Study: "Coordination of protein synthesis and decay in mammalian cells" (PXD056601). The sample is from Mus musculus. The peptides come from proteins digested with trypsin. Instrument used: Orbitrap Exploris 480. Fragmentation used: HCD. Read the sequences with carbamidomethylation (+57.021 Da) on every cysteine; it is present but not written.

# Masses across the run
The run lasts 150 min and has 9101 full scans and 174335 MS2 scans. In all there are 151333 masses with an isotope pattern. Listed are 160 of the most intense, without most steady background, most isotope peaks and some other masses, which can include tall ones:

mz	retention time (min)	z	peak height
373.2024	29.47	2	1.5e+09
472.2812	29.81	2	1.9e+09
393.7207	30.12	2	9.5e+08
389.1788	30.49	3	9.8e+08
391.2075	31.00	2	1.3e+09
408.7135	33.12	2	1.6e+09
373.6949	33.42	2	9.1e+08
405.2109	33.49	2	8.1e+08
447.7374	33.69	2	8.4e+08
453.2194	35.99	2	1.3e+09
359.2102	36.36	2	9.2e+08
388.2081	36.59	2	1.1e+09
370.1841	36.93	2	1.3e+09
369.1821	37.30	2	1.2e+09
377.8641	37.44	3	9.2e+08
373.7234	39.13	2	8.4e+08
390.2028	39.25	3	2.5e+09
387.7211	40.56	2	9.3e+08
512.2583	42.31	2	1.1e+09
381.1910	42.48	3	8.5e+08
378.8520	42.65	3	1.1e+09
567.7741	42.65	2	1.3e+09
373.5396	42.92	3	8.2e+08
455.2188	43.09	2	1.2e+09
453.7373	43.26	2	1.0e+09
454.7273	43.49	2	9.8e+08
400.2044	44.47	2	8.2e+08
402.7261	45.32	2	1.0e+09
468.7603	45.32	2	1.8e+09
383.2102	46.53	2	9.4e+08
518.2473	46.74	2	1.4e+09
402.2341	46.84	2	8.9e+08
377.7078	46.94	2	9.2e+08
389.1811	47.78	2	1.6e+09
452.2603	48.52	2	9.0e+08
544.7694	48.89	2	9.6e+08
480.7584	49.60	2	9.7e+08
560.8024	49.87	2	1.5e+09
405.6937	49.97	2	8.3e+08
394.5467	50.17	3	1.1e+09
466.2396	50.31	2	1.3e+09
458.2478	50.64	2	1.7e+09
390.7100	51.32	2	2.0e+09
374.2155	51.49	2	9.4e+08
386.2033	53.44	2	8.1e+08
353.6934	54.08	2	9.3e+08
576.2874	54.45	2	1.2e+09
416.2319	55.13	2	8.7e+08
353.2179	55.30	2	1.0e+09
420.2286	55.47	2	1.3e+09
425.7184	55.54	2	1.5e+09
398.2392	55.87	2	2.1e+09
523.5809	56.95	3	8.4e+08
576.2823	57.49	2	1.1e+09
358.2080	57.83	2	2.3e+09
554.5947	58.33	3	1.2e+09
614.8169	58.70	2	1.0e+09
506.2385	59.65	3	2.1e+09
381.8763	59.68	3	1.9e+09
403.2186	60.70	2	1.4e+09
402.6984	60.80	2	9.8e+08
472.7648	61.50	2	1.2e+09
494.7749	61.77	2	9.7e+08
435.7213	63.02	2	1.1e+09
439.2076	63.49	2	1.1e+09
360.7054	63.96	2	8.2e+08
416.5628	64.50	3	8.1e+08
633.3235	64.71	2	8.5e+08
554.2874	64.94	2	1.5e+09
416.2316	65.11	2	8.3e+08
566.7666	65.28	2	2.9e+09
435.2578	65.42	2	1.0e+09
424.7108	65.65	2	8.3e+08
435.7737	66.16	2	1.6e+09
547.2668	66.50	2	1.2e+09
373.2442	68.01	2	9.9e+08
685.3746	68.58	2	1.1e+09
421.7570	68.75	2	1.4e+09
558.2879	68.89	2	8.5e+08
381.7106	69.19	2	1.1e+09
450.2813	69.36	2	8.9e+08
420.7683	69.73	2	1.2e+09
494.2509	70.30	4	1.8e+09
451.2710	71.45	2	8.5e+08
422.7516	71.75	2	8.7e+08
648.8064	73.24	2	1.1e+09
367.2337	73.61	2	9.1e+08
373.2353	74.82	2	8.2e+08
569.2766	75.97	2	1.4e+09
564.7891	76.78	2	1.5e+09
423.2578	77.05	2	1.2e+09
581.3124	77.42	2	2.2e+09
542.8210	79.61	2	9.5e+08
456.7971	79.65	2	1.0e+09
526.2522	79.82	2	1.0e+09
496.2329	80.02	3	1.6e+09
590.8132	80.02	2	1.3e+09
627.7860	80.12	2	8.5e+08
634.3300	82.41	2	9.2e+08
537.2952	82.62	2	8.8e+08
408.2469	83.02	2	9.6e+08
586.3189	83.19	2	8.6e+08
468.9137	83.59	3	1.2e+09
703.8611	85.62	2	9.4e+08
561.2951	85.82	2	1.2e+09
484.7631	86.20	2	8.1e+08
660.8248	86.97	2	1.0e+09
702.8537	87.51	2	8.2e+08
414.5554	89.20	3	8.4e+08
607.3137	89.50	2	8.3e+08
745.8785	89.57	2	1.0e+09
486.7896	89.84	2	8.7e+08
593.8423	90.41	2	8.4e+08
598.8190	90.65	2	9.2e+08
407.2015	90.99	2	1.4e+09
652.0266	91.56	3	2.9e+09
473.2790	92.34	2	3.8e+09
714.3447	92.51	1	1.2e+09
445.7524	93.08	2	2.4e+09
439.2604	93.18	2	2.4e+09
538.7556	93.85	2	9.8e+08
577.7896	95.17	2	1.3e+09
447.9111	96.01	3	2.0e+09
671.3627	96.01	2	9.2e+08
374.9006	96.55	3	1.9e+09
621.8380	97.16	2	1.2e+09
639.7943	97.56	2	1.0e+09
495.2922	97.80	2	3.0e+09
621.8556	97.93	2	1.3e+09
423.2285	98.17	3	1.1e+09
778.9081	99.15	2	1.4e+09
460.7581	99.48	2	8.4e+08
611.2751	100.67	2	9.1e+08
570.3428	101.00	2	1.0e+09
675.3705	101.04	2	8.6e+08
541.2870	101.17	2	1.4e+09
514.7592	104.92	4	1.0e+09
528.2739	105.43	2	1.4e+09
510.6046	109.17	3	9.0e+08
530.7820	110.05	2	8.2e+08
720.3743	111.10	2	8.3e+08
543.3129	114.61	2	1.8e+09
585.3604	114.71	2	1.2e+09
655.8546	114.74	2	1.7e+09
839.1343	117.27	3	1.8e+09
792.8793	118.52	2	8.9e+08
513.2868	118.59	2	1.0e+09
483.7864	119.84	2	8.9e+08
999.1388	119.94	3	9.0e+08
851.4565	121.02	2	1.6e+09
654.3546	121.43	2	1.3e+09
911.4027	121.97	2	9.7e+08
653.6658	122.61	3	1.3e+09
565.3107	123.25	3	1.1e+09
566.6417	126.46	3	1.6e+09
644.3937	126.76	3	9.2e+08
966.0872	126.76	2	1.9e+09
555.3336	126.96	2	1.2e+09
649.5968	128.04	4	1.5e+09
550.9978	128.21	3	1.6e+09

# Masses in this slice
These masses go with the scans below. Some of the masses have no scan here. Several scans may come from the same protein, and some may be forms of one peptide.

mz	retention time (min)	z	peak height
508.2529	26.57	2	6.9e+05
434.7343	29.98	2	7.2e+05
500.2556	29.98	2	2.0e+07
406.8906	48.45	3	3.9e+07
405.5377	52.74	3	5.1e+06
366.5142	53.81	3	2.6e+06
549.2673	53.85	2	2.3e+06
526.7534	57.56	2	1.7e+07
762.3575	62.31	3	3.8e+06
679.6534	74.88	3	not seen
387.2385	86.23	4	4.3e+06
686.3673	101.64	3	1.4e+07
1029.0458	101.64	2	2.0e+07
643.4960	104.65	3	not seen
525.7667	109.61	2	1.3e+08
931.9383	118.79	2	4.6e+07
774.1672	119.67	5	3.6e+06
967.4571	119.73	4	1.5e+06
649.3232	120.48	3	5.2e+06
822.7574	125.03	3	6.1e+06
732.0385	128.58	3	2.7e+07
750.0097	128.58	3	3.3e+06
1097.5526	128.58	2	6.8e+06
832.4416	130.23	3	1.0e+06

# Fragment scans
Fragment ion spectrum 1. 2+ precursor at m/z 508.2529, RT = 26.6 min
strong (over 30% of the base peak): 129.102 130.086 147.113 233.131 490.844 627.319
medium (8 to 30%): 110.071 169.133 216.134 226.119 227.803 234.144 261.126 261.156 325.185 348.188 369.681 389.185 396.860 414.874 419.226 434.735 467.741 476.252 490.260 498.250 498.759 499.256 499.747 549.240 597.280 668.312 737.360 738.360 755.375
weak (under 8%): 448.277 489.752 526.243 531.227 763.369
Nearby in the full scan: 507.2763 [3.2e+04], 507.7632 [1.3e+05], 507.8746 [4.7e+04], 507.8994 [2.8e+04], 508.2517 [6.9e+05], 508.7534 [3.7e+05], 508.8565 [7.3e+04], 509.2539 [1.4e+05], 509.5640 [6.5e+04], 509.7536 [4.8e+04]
Ranked matches: {"M[Oxidation]LQHAASNK": "99%"}
Marked peaks: 110.07 = imm. H, 129.10 = y1-H2O, 130.09 = y1-NH3, 147.11 = y1, 233.13 = a2, 261.13 = b2, 261.16 = y2, 325.19 = b3-CH4SO, 348.19 = y3, 369.68 = y7-NH3++, 389.19 = b3, 419.23 = y4, 434.74 = y8++, 476.25 = parent-CH4SO++, 490.26 = y5, 498.25 = a4, 526.24 = b4, 597.28 = b5, 627.32 = y6, 668.31 = b6, 737.36 = y7-H2O, 738.36 = y7-NH3, 755.38 = y7

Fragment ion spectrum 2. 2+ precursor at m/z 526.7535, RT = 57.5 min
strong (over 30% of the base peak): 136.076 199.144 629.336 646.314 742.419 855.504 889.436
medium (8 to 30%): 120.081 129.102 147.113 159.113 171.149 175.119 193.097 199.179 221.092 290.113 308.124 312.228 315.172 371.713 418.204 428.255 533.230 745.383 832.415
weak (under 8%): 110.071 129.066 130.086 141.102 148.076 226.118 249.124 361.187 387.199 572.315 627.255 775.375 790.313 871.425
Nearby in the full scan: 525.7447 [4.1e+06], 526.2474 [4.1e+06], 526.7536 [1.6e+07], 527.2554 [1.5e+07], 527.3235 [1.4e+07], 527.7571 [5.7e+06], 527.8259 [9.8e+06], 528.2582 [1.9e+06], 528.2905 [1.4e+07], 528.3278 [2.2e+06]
Ranked matches: {"YGSVLDNER": "99%"}
Marked peaks: 136.08 = imm. Y, 175.12 = y1, 193.10 = a2, 221.09 = b2, 290.11 = b3-H2O, 308.12 = b3, 418.20 = y3, 533.23 = y4, 646.31 = y5, 745.38 = y6, 832.42 = y7, 871.43 = y8-H2O, 889.44 = y8

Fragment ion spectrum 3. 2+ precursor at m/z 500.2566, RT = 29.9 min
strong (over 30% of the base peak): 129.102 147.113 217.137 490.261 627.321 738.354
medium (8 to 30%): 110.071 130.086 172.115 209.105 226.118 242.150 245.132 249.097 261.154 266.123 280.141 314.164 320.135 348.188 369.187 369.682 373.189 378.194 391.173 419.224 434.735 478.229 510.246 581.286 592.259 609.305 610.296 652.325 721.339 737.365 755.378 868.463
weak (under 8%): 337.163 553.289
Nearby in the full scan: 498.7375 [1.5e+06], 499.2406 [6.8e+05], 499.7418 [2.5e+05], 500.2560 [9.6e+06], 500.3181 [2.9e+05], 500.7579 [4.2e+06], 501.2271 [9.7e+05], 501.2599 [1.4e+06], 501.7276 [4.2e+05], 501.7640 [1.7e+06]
Relative to scan 1, the neutral mass is about 15.99 Da lighter. The peaks in common include that scan's y1, y2, y3, y4, y5, y6, y7 and y8++. Shifted by that mass: that scan's b2 to 245.13, b3 to 373.19, b4 to 510.25, b5 to 581.29, b6 to 652.33.
Ranked matches: {"MLQHAASNK": "99%"}
Marked peaks: 110.07 = imm. H, 129.10 = y1-H2O, 130.09 = y1-NH3, 147.11 = y1, 209.11 = int HA, 217.14 = a2, 242.15 = int LQ, 245.13 = b2, 261.15 = y2, 266.12 = int QH, 280.14 = int HAA, 314.16 = y6++, 337.16 = int QHA, 348.19 = y3, 369.19 = y7-H2O++, 369.68 = y7-NH3++, 373.19 = b3, 378.19 = y7++, 419.22 = y4, 434.74 = y8++, 490.26 = y5, 510.25 = b4, 553.29 = a5, 581.29 = b5, 609.31 = y6-H2O, 610.30 = y6-NH3, 627.32 = y6, 652.33 = b6, 721.34 = b7-H2O, 737.37 = y7-H2O, 738.35 = y7-NH3, 755.38 = y7, 868.46 = y8

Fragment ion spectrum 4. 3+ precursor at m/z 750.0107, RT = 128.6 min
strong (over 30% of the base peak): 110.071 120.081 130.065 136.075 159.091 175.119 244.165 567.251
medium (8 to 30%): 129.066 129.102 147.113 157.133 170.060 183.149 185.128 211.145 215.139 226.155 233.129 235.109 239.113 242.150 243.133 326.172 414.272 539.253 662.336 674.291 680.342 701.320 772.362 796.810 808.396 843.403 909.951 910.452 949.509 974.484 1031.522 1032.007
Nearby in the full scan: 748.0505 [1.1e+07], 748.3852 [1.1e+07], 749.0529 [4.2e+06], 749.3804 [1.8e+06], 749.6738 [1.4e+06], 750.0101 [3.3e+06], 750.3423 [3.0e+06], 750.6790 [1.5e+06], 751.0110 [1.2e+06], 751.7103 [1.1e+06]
Ranked matches: {"HTDNVIQWLNAM[Oxidation]DEIGLPK + a calcium ion in place of two protons (+37.947 Da) (site open)": "40%"}
Marked peaks: 110.07 = imm. H, 129.10 = y1-H2O, 147.11 = y1, 159.09 = imm. W, 226.16 = y2-H2O, 239.11 = b2, 244.17 = y2, 414.27 = y4, 539.25 = a5, 567.25 = b5, 680.34 = b6, 808.40 = b7

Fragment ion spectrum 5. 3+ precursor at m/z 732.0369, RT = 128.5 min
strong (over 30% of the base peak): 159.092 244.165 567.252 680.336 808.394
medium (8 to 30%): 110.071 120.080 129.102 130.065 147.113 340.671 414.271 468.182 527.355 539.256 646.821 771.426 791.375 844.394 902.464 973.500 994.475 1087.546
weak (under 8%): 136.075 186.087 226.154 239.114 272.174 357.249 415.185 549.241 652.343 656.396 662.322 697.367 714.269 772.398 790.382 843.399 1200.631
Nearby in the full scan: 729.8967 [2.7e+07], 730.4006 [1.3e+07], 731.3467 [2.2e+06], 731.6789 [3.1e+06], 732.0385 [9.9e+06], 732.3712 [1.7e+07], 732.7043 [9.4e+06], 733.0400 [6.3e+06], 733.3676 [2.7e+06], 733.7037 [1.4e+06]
Ranked matches: {"HTDNVIQWLNAMDEIGLPK": "99%"}
Marked peaks: 110.07 = imm. H, 129.10 = y1-H2O, 147.11 = y1, 159.09 = imm. W, 186.09 = int NA, 226.15 = y2-H2O, 239.11 = b2, 244.17 = y2, 340.67 = b6++, 357.25 = y3, 414.27 = y4, 415.19 = int DEIG, 468.18 = b4, 527.36 = y5, 539.26 = a5, 549.24 = b5-H2O, 567.25 = b5, 646.82 = b11++, 652.34 = a6, 656.40 = y6, 662.32 = b6-H2O, 680.34 = b6, 771.43 = y7, 790.38 = b7-H2O, 791.38 = b7-NH3, 808.39 = b7, 902.46 = y8, 973.50 = y9, 994.48 = b8, 1087.55 = y10, 1200.63 = y11

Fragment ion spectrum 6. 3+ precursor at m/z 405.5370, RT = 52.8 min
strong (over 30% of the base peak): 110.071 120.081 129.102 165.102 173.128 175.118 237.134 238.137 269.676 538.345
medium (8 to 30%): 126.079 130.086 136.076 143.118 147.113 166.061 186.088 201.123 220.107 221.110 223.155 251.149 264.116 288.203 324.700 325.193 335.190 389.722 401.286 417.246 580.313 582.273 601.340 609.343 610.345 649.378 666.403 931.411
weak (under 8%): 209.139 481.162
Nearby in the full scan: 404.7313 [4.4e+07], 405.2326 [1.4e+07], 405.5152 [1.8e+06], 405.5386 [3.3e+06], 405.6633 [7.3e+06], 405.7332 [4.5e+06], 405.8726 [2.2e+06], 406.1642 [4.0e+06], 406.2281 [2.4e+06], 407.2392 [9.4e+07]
Ranked matches: {"IGIDEDDKGPR": "60%", "RGGAGPGGTGGGWK": "10%"}
Marked peaks for the leading candidate: 143.12 = a2, 165.10 = y3++, 175.12 = y1, 931.41 = y8

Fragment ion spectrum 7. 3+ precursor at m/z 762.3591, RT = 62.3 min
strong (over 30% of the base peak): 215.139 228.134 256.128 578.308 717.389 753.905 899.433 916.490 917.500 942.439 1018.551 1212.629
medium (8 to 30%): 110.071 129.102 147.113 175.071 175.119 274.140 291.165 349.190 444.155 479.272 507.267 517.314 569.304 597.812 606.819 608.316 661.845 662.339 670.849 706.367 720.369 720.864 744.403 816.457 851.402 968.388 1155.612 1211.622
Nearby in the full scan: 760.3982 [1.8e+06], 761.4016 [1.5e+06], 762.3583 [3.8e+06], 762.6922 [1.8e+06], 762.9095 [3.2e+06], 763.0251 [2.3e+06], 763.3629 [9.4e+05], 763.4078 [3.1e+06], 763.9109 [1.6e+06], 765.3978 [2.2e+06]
Ranked matches: {"SSVQPACDSAAGTHPVGNTVAMK": "90%"}
Marked peaks: 110.07 = imm. H, 129.10 = y1-H2O, 147.11 = y1, 175.07 = b2, 256.13 = b3-H2O, 274.14 = b3, 349.19 = y3, 444.16 = int PACD, 720.37 = y7, 720.86 = y15++, 916.49 = y9, 942.44 = y19++, 1211.62 = y12
Probably mixed in: LAQGHTTVAELTQR [z=2] - 175.12 = y1, 507.27 = b5, 608.32 = b6, 717.39 = y6, 816.46 = y7, 917.50 = y8, 1018.55 = y9, 1155.61 = y10, 1212.63 = y11

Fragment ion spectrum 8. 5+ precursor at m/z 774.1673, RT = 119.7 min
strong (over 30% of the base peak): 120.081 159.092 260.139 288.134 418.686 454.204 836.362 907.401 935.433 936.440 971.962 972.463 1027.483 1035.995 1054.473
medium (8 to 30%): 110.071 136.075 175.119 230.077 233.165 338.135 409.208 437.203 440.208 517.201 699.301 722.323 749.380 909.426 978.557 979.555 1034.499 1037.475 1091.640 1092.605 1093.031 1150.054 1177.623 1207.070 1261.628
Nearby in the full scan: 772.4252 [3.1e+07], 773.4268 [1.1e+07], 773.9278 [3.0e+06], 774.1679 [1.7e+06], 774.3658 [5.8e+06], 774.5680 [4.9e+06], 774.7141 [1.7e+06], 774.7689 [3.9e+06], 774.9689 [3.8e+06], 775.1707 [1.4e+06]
Ranked matches: {"AQAHAENNAFITWNDIQACVDHVNLVVHEEHER": "90%"}
Marked peaks: 110.07 = imm. H, 120.08 = imm. F, 159.09 = imm. W, 175.12 = y1, 230.08 = int ND, 260.14 = int TW-CO, 288.13 = int TW, 418.69 = b8++, 454.20 = b9++, 517.20 = int TWND, 699.30 = y5, 722.32 = b7, 749.38 = y12++, 836.36 = b8, 907.40 = b9, 935.43 = y7, 936.44 = y15++, 971.96 = y16++, 972.46 = y16++ iso1, 1027.48 = y17-NH3++, 1034.50 = y8, 1036.00 = y17++, 1054.47 = b10, 1150.05 = y19++, 1207.07 = y20++, 1261.63 = y10

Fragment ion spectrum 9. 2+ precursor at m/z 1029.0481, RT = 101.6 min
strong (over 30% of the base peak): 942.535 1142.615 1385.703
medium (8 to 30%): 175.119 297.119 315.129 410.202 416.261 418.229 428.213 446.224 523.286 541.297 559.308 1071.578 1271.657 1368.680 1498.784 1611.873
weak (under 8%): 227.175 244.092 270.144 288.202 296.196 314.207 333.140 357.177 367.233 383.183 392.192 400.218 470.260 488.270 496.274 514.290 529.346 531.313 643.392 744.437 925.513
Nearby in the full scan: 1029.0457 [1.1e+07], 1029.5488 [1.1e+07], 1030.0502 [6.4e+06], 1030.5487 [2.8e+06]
Ranked matches: {"ASSSILINEAEPTTNIQIR": "99%"}
Marked peaks: 175.12 = y1, 227.18 = int IL, 244.09 = int NE, 288.20 = y2, 296.20 = int SIL-H2O, 314.21 = int SIL, 315.13 = b4-H2O, 333.14 = b4, 357.18 = int INE, 416.26 = y3, 418.23 = a5, 428.21 = b5-H2O, 446.22 = b5, 470.26 = int LINE, 529.35 = y4, 531.31 = a6, 541.30 = b6-H2O, 559.31 = b6, 643.39 = y5, 744.44 = y6, 925.51 = y8-NH3, 942.54 = y8, 1071.58 = y9, 1142.62 = y10, 1271.66 = y11, 1368.68 = y12-NH3, 1385.70 = y12, 1498.78 = y13, 1611.87 = y14

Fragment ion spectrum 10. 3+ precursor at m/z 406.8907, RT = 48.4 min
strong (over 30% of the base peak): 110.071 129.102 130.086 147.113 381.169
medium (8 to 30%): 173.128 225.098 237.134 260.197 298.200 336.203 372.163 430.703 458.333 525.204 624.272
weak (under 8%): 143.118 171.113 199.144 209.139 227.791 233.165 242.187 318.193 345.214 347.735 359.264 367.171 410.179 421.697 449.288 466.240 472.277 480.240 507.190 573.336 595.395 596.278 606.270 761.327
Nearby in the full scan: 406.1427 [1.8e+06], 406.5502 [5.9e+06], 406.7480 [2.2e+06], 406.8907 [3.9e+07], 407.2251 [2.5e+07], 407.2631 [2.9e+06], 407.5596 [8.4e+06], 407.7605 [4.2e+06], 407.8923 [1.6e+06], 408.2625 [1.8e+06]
Ranked matches: {"HSGQDVHVVLK": "99%"}
Marked peaks: 110.07 = imm. H, 129.10 = y1-H2O, 130.09 = y1-NH3, 147.11 = y1, 199.14 = int VV, 209.14 = int VH-CO, 225.10 = b2, 237.13 = int VH, 242.19 = y2-H2O, 260.20 = y2, 298.20 = y5++, 336.20 = int VHV, 347.74 = y6++, 359.26 = y3, 372.16 = b7-H2O++, 381.17 = b7++, 410.18 = b4, 421.70 = b8-H2O++, 430.70 = b8++, 449.29 = int HVVL, 458.33 = y4, 480.24 = b9++, 507.19 = b5-H2O, 525.20 = b5, 595.40 = y5, 596.28 = a6, 624.27 = b6, 761.33 = b7

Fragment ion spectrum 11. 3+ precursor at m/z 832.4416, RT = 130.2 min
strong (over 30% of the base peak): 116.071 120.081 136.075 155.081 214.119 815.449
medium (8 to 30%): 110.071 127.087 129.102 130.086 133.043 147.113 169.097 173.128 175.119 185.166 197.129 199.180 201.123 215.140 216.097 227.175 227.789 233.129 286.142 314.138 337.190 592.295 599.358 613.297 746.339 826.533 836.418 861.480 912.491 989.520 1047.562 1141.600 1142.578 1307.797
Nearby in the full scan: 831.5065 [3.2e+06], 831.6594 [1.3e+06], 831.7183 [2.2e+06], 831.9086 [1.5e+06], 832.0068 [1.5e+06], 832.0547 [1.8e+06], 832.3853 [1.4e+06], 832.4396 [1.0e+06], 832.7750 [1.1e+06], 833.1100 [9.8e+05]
Ranked matches: {"VNTSSALANISLALEQGCAVTLLK with a sodium ion in place of a proton (+21.982 Da); the site is not settled": "30%"}
Marked peaks: 129.10 = y1-H2O, 130.09 = y1-NH3, 133.04 = imm. C(cam), 147.11 = y1, 214.12 = b2, 861.48 = y8, 1047.56 = y20++, 1141.60 = y22++

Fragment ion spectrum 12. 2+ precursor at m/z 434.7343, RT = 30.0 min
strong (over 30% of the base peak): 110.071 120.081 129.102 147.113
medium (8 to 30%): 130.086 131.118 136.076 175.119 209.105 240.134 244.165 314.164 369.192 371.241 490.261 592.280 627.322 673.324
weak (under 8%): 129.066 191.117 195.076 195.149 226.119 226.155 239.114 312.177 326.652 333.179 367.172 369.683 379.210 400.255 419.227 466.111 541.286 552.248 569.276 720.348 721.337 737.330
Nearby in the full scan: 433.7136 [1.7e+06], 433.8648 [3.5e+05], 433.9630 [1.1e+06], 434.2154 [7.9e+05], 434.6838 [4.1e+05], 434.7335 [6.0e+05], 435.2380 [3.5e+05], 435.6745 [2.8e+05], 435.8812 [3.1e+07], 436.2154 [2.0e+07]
Against scan 3, this peptide measures about 131.04 Da lighter. The two peak together, so the shorter may have broken off the longer in the ion source. The peaks in common include scan 3's y1, y4, y5, y6 and y6++. Moved by the same mass: scan 3's b4 to 379.21 (b3 here).
Ranked matches: {"LQHAASNK": "98%"}
Marked peaks: 110.07 = imm. H, 129.10 = y1-H2O, 130.09 = y1-NH3, 147.11 = y1, 314.16 = y6++, 367.17 = int HAAS, 369.19 = y7-H2O++, 369.68 = y7-NH3++, 379.21 = b3, 419.23 = y4, 490.26 = y5, 627.32 = y6

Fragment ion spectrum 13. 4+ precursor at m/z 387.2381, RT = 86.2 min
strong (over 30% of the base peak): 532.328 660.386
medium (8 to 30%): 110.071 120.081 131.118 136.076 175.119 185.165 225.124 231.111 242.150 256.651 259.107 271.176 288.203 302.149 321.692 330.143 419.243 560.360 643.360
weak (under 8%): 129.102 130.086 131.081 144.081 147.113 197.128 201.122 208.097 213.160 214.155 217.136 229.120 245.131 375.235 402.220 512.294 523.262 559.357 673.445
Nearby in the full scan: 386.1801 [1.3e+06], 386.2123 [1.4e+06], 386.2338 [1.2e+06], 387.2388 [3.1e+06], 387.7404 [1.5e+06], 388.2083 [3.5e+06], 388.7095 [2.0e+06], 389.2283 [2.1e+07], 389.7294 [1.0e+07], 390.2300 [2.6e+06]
Ranked matches: {"RIMVITVSLIMLR as its M+1 isotope": "80%", "R[Deamidated]IMVITVSLIMLR": "10%"}
Marked peaks for the leading candidate: 175.12 = y1, 201.12 = b3++, 271.18 = y2-NH3, 288.20 = y2, 402.22 = y3-NH3, 419.24 = y3, 532.33 = y4

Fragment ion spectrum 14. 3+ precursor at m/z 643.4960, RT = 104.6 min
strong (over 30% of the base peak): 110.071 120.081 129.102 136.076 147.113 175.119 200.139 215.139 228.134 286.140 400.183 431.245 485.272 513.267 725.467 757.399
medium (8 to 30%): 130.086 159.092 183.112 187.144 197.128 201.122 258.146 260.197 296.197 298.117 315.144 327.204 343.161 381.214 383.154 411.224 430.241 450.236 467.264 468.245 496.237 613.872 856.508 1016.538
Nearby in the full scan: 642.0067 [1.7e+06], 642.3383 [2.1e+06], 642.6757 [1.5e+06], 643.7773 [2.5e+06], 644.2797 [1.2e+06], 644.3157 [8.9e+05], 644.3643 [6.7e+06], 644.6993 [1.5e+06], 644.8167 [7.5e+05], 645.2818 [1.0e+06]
Ranked matches: not identified

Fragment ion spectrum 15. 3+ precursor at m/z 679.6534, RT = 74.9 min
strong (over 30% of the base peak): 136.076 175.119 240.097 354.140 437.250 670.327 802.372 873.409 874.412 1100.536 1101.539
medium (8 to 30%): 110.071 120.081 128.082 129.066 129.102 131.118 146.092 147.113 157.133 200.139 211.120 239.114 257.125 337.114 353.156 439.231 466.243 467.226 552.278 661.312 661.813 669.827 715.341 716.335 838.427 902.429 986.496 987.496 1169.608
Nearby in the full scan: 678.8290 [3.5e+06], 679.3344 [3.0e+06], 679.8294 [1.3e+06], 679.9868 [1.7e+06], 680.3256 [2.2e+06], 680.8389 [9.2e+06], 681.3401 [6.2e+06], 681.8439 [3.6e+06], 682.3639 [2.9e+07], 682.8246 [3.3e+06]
Ranked matches: {"LCDASFSSPAVAQAHYQGK": "60%", "M[Oxidation]AVSERRGLSGESPTQCR": "10%"}
Marked peaks for the leading candidate: 110.07 = imm. H, 120.08 = imm. F, 129.10 = y1-H2O, 136.08 = imm. Y, 147.11 = y1, 873.41 = y17-H2O++, 1169.61 = y11
Probably mixed in: QQNLASYDYVR [z=2] - 175.12 = y1, 257.13 = b2, 437.25 = y3, 552.28 = y4, 715.34 = y5, 802.37 = y6, 986.50 = y8, 1100.54 = y9

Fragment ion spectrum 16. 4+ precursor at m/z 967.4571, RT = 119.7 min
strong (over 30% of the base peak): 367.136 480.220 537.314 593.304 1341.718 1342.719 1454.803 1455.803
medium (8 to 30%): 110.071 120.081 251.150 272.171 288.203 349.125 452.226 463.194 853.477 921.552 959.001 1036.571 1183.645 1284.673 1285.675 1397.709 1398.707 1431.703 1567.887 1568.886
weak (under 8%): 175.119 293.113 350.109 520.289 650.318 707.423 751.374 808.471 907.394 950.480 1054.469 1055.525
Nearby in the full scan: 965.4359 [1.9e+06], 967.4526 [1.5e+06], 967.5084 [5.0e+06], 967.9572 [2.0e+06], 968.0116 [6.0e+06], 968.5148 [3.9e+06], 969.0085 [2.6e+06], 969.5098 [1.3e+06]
Same neutral mass as scan 8, at another charge and at about the same time. Recurring here: scan 8's b9, b10 and y1.
Ranked matches: {"AQAHAENNAFITWNDIQACVDHVNLVVHEEHER": "60%"}
Marked peaks: 110.07 = imm. H, 120.08 = imm. F, 175.12 = y1, 907.39 = b9, 1054.47 = b10
Probably mixed in: DNHLLGTFDLTGIPPAPR [z=2] - 272.17 = y2, 367.14 = b3, 480.22 = b4, 537.31 = y5, 593.30 = b5, 707.42 = y7, 751.37 = b7, 808.47 = y8, 921.55 = y9, 1183.65 = y11, 1341.72 = y13, 1397.71 = b13, 1454.80 = y14, 1567.89 = y15

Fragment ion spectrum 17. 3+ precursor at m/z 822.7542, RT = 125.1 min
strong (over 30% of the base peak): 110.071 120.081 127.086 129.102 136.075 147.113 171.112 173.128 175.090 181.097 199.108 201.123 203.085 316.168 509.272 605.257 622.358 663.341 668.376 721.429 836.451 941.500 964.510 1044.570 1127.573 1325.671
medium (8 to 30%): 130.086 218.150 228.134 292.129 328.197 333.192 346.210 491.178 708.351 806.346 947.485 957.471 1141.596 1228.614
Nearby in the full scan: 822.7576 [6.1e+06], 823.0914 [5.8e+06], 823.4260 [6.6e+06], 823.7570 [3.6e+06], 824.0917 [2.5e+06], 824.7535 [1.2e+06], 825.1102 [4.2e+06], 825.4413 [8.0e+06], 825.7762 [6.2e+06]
Ranked matches: {"AMLVNLEEGLAPTYQDVLYQAK": "99%"}
Marked peaks: 129.10 = y1-H2O, 130.09 = y1-NH3, 136.08 = imm. Y, 147.11 = y1, 171.11 = int GL, 175.09 = a2, 181.10 = int PT-H2O, 199.11 = int PT, 201.12 = y2-NH3, 203.09 = b2, 218.15 = y2, 228.13 = int NL, 292.13 = int YQ, 316.17 = b3, 328.20 = y3-H2O, 346.21 = y3, 509.27 = y4, 605.26 = int PTYQD, 622.36 = y5, 663.34 = y11++, 721.43 = y6, 836.45 = y7, 947.49 = y8-NH3, 957.47 = b9, 964.51 = y8, 1127.57 = y9, 1141.60 = b11, 1228.61 = y10, 1325.67 = y11

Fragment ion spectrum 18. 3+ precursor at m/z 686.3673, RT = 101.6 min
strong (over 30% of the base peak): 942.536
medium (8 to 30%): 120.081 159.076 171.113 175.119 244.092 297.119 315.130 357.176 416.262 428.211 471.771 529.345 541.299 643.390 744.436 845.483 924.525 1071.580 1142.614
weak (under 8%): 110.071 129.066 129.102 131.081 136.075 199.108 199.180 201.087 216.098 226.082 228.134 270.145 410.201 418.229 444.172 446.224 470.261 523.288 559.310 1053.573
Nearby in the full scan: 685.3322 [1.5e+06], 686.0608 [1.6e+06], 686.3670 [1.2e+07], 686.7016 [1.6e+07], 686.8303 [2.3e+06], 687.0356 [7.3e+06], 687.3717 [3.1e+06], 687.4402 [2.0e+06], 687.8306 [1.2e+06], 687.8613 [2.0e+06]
Same neutral mass as scan 9, in a different charge state and at about the same time. The peaks in common include that scan's y1, y3, y4, y5, y6, y8, y9 and y10.
Ranked matches: {"ASSSILINEAEPTTNIQIR": "99%"}
Marked peaks: 131.08 = a2, 159.08 = b2, 171.11 = int PT-CO, 175.12 = y1, 199.11 = int PT, 201.09 = int EA, 216.10 = int TN, 226.08 = int NE-H2O, 228.13 = int IN, 244.09 = int NE, 315.13 = b4-H2O, 357.18 = int INE, 416.26 = y3, 418.23 = a5, 428.21 = b5-H2O, 444.17 = int NEAE, 446.22 = b5, 470.26 = int LINE, 471.77 = y8++, 529.35 = y4, 541.30 = b6-H2O, 559.31 = b6, 643.39 = y5, 744.44 = y6, 845.48 = y7, 924.53 = y8-H2O, 942.54 = y8, 1053.57 = y9-H2O, 1071.58 = y9, 1142.61 = y10

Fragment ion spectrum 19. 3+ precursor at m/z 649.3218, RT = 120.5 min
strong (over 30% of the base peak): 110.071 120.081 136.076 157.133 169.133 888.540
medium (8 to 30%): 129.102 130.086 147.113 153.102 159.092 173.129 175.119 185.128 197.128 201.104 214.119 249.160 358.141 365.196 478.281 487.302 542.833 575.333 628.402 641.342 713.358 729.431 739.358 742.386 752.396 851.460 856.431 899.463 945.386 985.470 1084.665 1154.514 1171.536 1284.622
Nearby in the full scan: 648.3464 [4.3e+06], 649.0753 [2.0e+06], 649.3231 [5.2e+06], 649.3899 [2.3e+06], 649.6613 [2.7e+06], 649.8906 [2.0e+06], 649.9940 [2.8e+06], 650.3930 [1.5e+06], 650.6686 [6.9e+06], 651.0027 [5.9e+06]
Ranked matches: {"ALYSNILGEENTYLW[Trp->Kynurenin]R": "90%"}
Marked peaks: 136.08 = imm. Y, 157.13 = a2, 159.09 = imm. W, 175.12 = y1, 185.13 = b2, 365.20 = y2, 478.28 = y3, 641.34 = y4, 742.39 = y5, 856.43 = y6, 985.47 = y7, 1154.51 = y9-NH3, 1171.54 = y9, 1284.62 = y10

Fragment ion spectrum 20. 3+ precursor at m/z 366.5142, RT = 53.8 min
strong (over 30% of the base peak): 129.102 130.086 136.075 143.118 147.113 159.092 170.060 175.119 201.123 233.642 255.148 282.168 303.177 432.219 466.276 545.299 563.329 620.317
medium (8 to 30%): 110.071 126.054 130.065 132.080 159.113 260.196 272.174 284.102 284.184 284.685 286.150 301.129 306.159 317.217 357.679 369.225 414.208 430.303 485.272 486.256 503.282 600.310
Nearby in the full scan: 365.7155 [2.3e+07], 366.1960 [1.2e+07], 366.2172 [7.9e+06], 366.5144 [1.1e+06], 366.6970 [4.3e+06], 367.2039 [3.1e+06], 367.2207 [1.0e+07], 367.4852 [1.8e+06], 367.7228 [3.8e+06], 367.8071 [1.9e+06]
Ranked matches: {"KEYEEIMR": "90%"}
Marked peaks: 136.08 = imm. Y, 175.12 = y1, 306.16 = y2

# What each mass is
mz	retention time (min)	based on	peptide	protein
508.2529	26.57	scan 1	M[Oxidation]LQHAASNK	Iqgap1
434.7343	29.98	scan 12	LQHAASNK	Iqgap1 (or a close relative)
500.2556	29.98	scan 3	MLQHAASNK	Iqgap1
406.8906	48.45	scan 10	HSGQDVHVVLK	Nsfl1c
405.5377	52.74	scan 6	IGIDEDDKGPR (uncertain)	Brd2, if the peptide is right
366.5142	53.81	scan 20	KEYEEIMR	Ubtf
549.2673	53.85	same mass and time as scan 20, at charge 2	KEYEEIMR	Ubtf
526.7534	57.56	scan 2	YGSVLDNER	Iqgap1
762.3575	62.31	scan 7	SSVQPACDSAAGTHPVGNTVAMK	UPF0488 protein C8orf33 homolog (Q3U6N9)
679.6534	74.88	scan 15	LCDASFSSPAVAQAHYQGK (uncertain)	Zmat3, if the peptide is right
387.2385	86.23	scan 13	RIMVITVSLIMLR as its M+1 isotope (uncertain)	Slc35e1
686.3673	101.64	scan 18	ASSSILINEAEPTTNIQIR	Nsfl1c
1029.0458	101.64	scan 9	ASSSILINEAEPTTNIQIR	Nsfl1c
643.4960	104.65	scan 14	unassigned	-
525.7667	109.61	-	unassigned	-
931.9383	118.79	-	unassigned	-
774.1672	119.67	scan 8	AQAHAENNAFITWNDIQACVDHVNLVVHEEHER	Iqgap1
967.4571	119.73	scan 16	AQAHAENNAFITWNDIQACVDHVNLVVHEEHER (uncertain)	Iqgap1, if the peptide is right
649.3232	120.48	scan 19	ALYSNILGEENTYLW[Trp->Kynurenin]R	Slc25a3
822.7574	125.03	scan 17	AMLVNLEEGLAPTYQDVLYQAK	Iqgap1
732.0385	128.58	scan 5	HTDNVIQWLNAMDEIGLPK	Iqgap1
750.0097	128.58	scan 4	HTDNVIQWLNAM[Oxidation]DEIGLPK with a calcium ion in place of two protons (+37.947 Da); the site is not settled (only a guess)	Iqgap1, if the peptide is right
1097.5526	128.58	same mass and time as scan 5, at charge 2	HTDNVIQWLNAMDEIGLPK	Iqgap1
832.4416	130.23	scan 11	VNTSSALANISLALEQGCAVTLLK and a sodium ion in place of a proton (+21.982 Da), position not fixed by the fragments (only a guess)	Iqgap1, if the peptide is right

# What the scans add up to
- Scans 1, 2, 3, 5, 8, 12 and 17: 6 peptides of Ras GTPase-activating-like protein IQGAP1 (Iqgap1, Q9JKF1). These scans cover residues 17-25, 112-130, 245-266, 506-538 and 1231-1239 of its 1657 residues. 1 of the peptides could also come from a close relative. Scans 4, 11 and 16 may belong here too.
- Scans 9, 10 and 18: 2 peptides of NSFL1 cofactor p47 (Nsfl1c, Q9CZ44). These scans cover residues 175-185 and 283-301 of its 370 residues.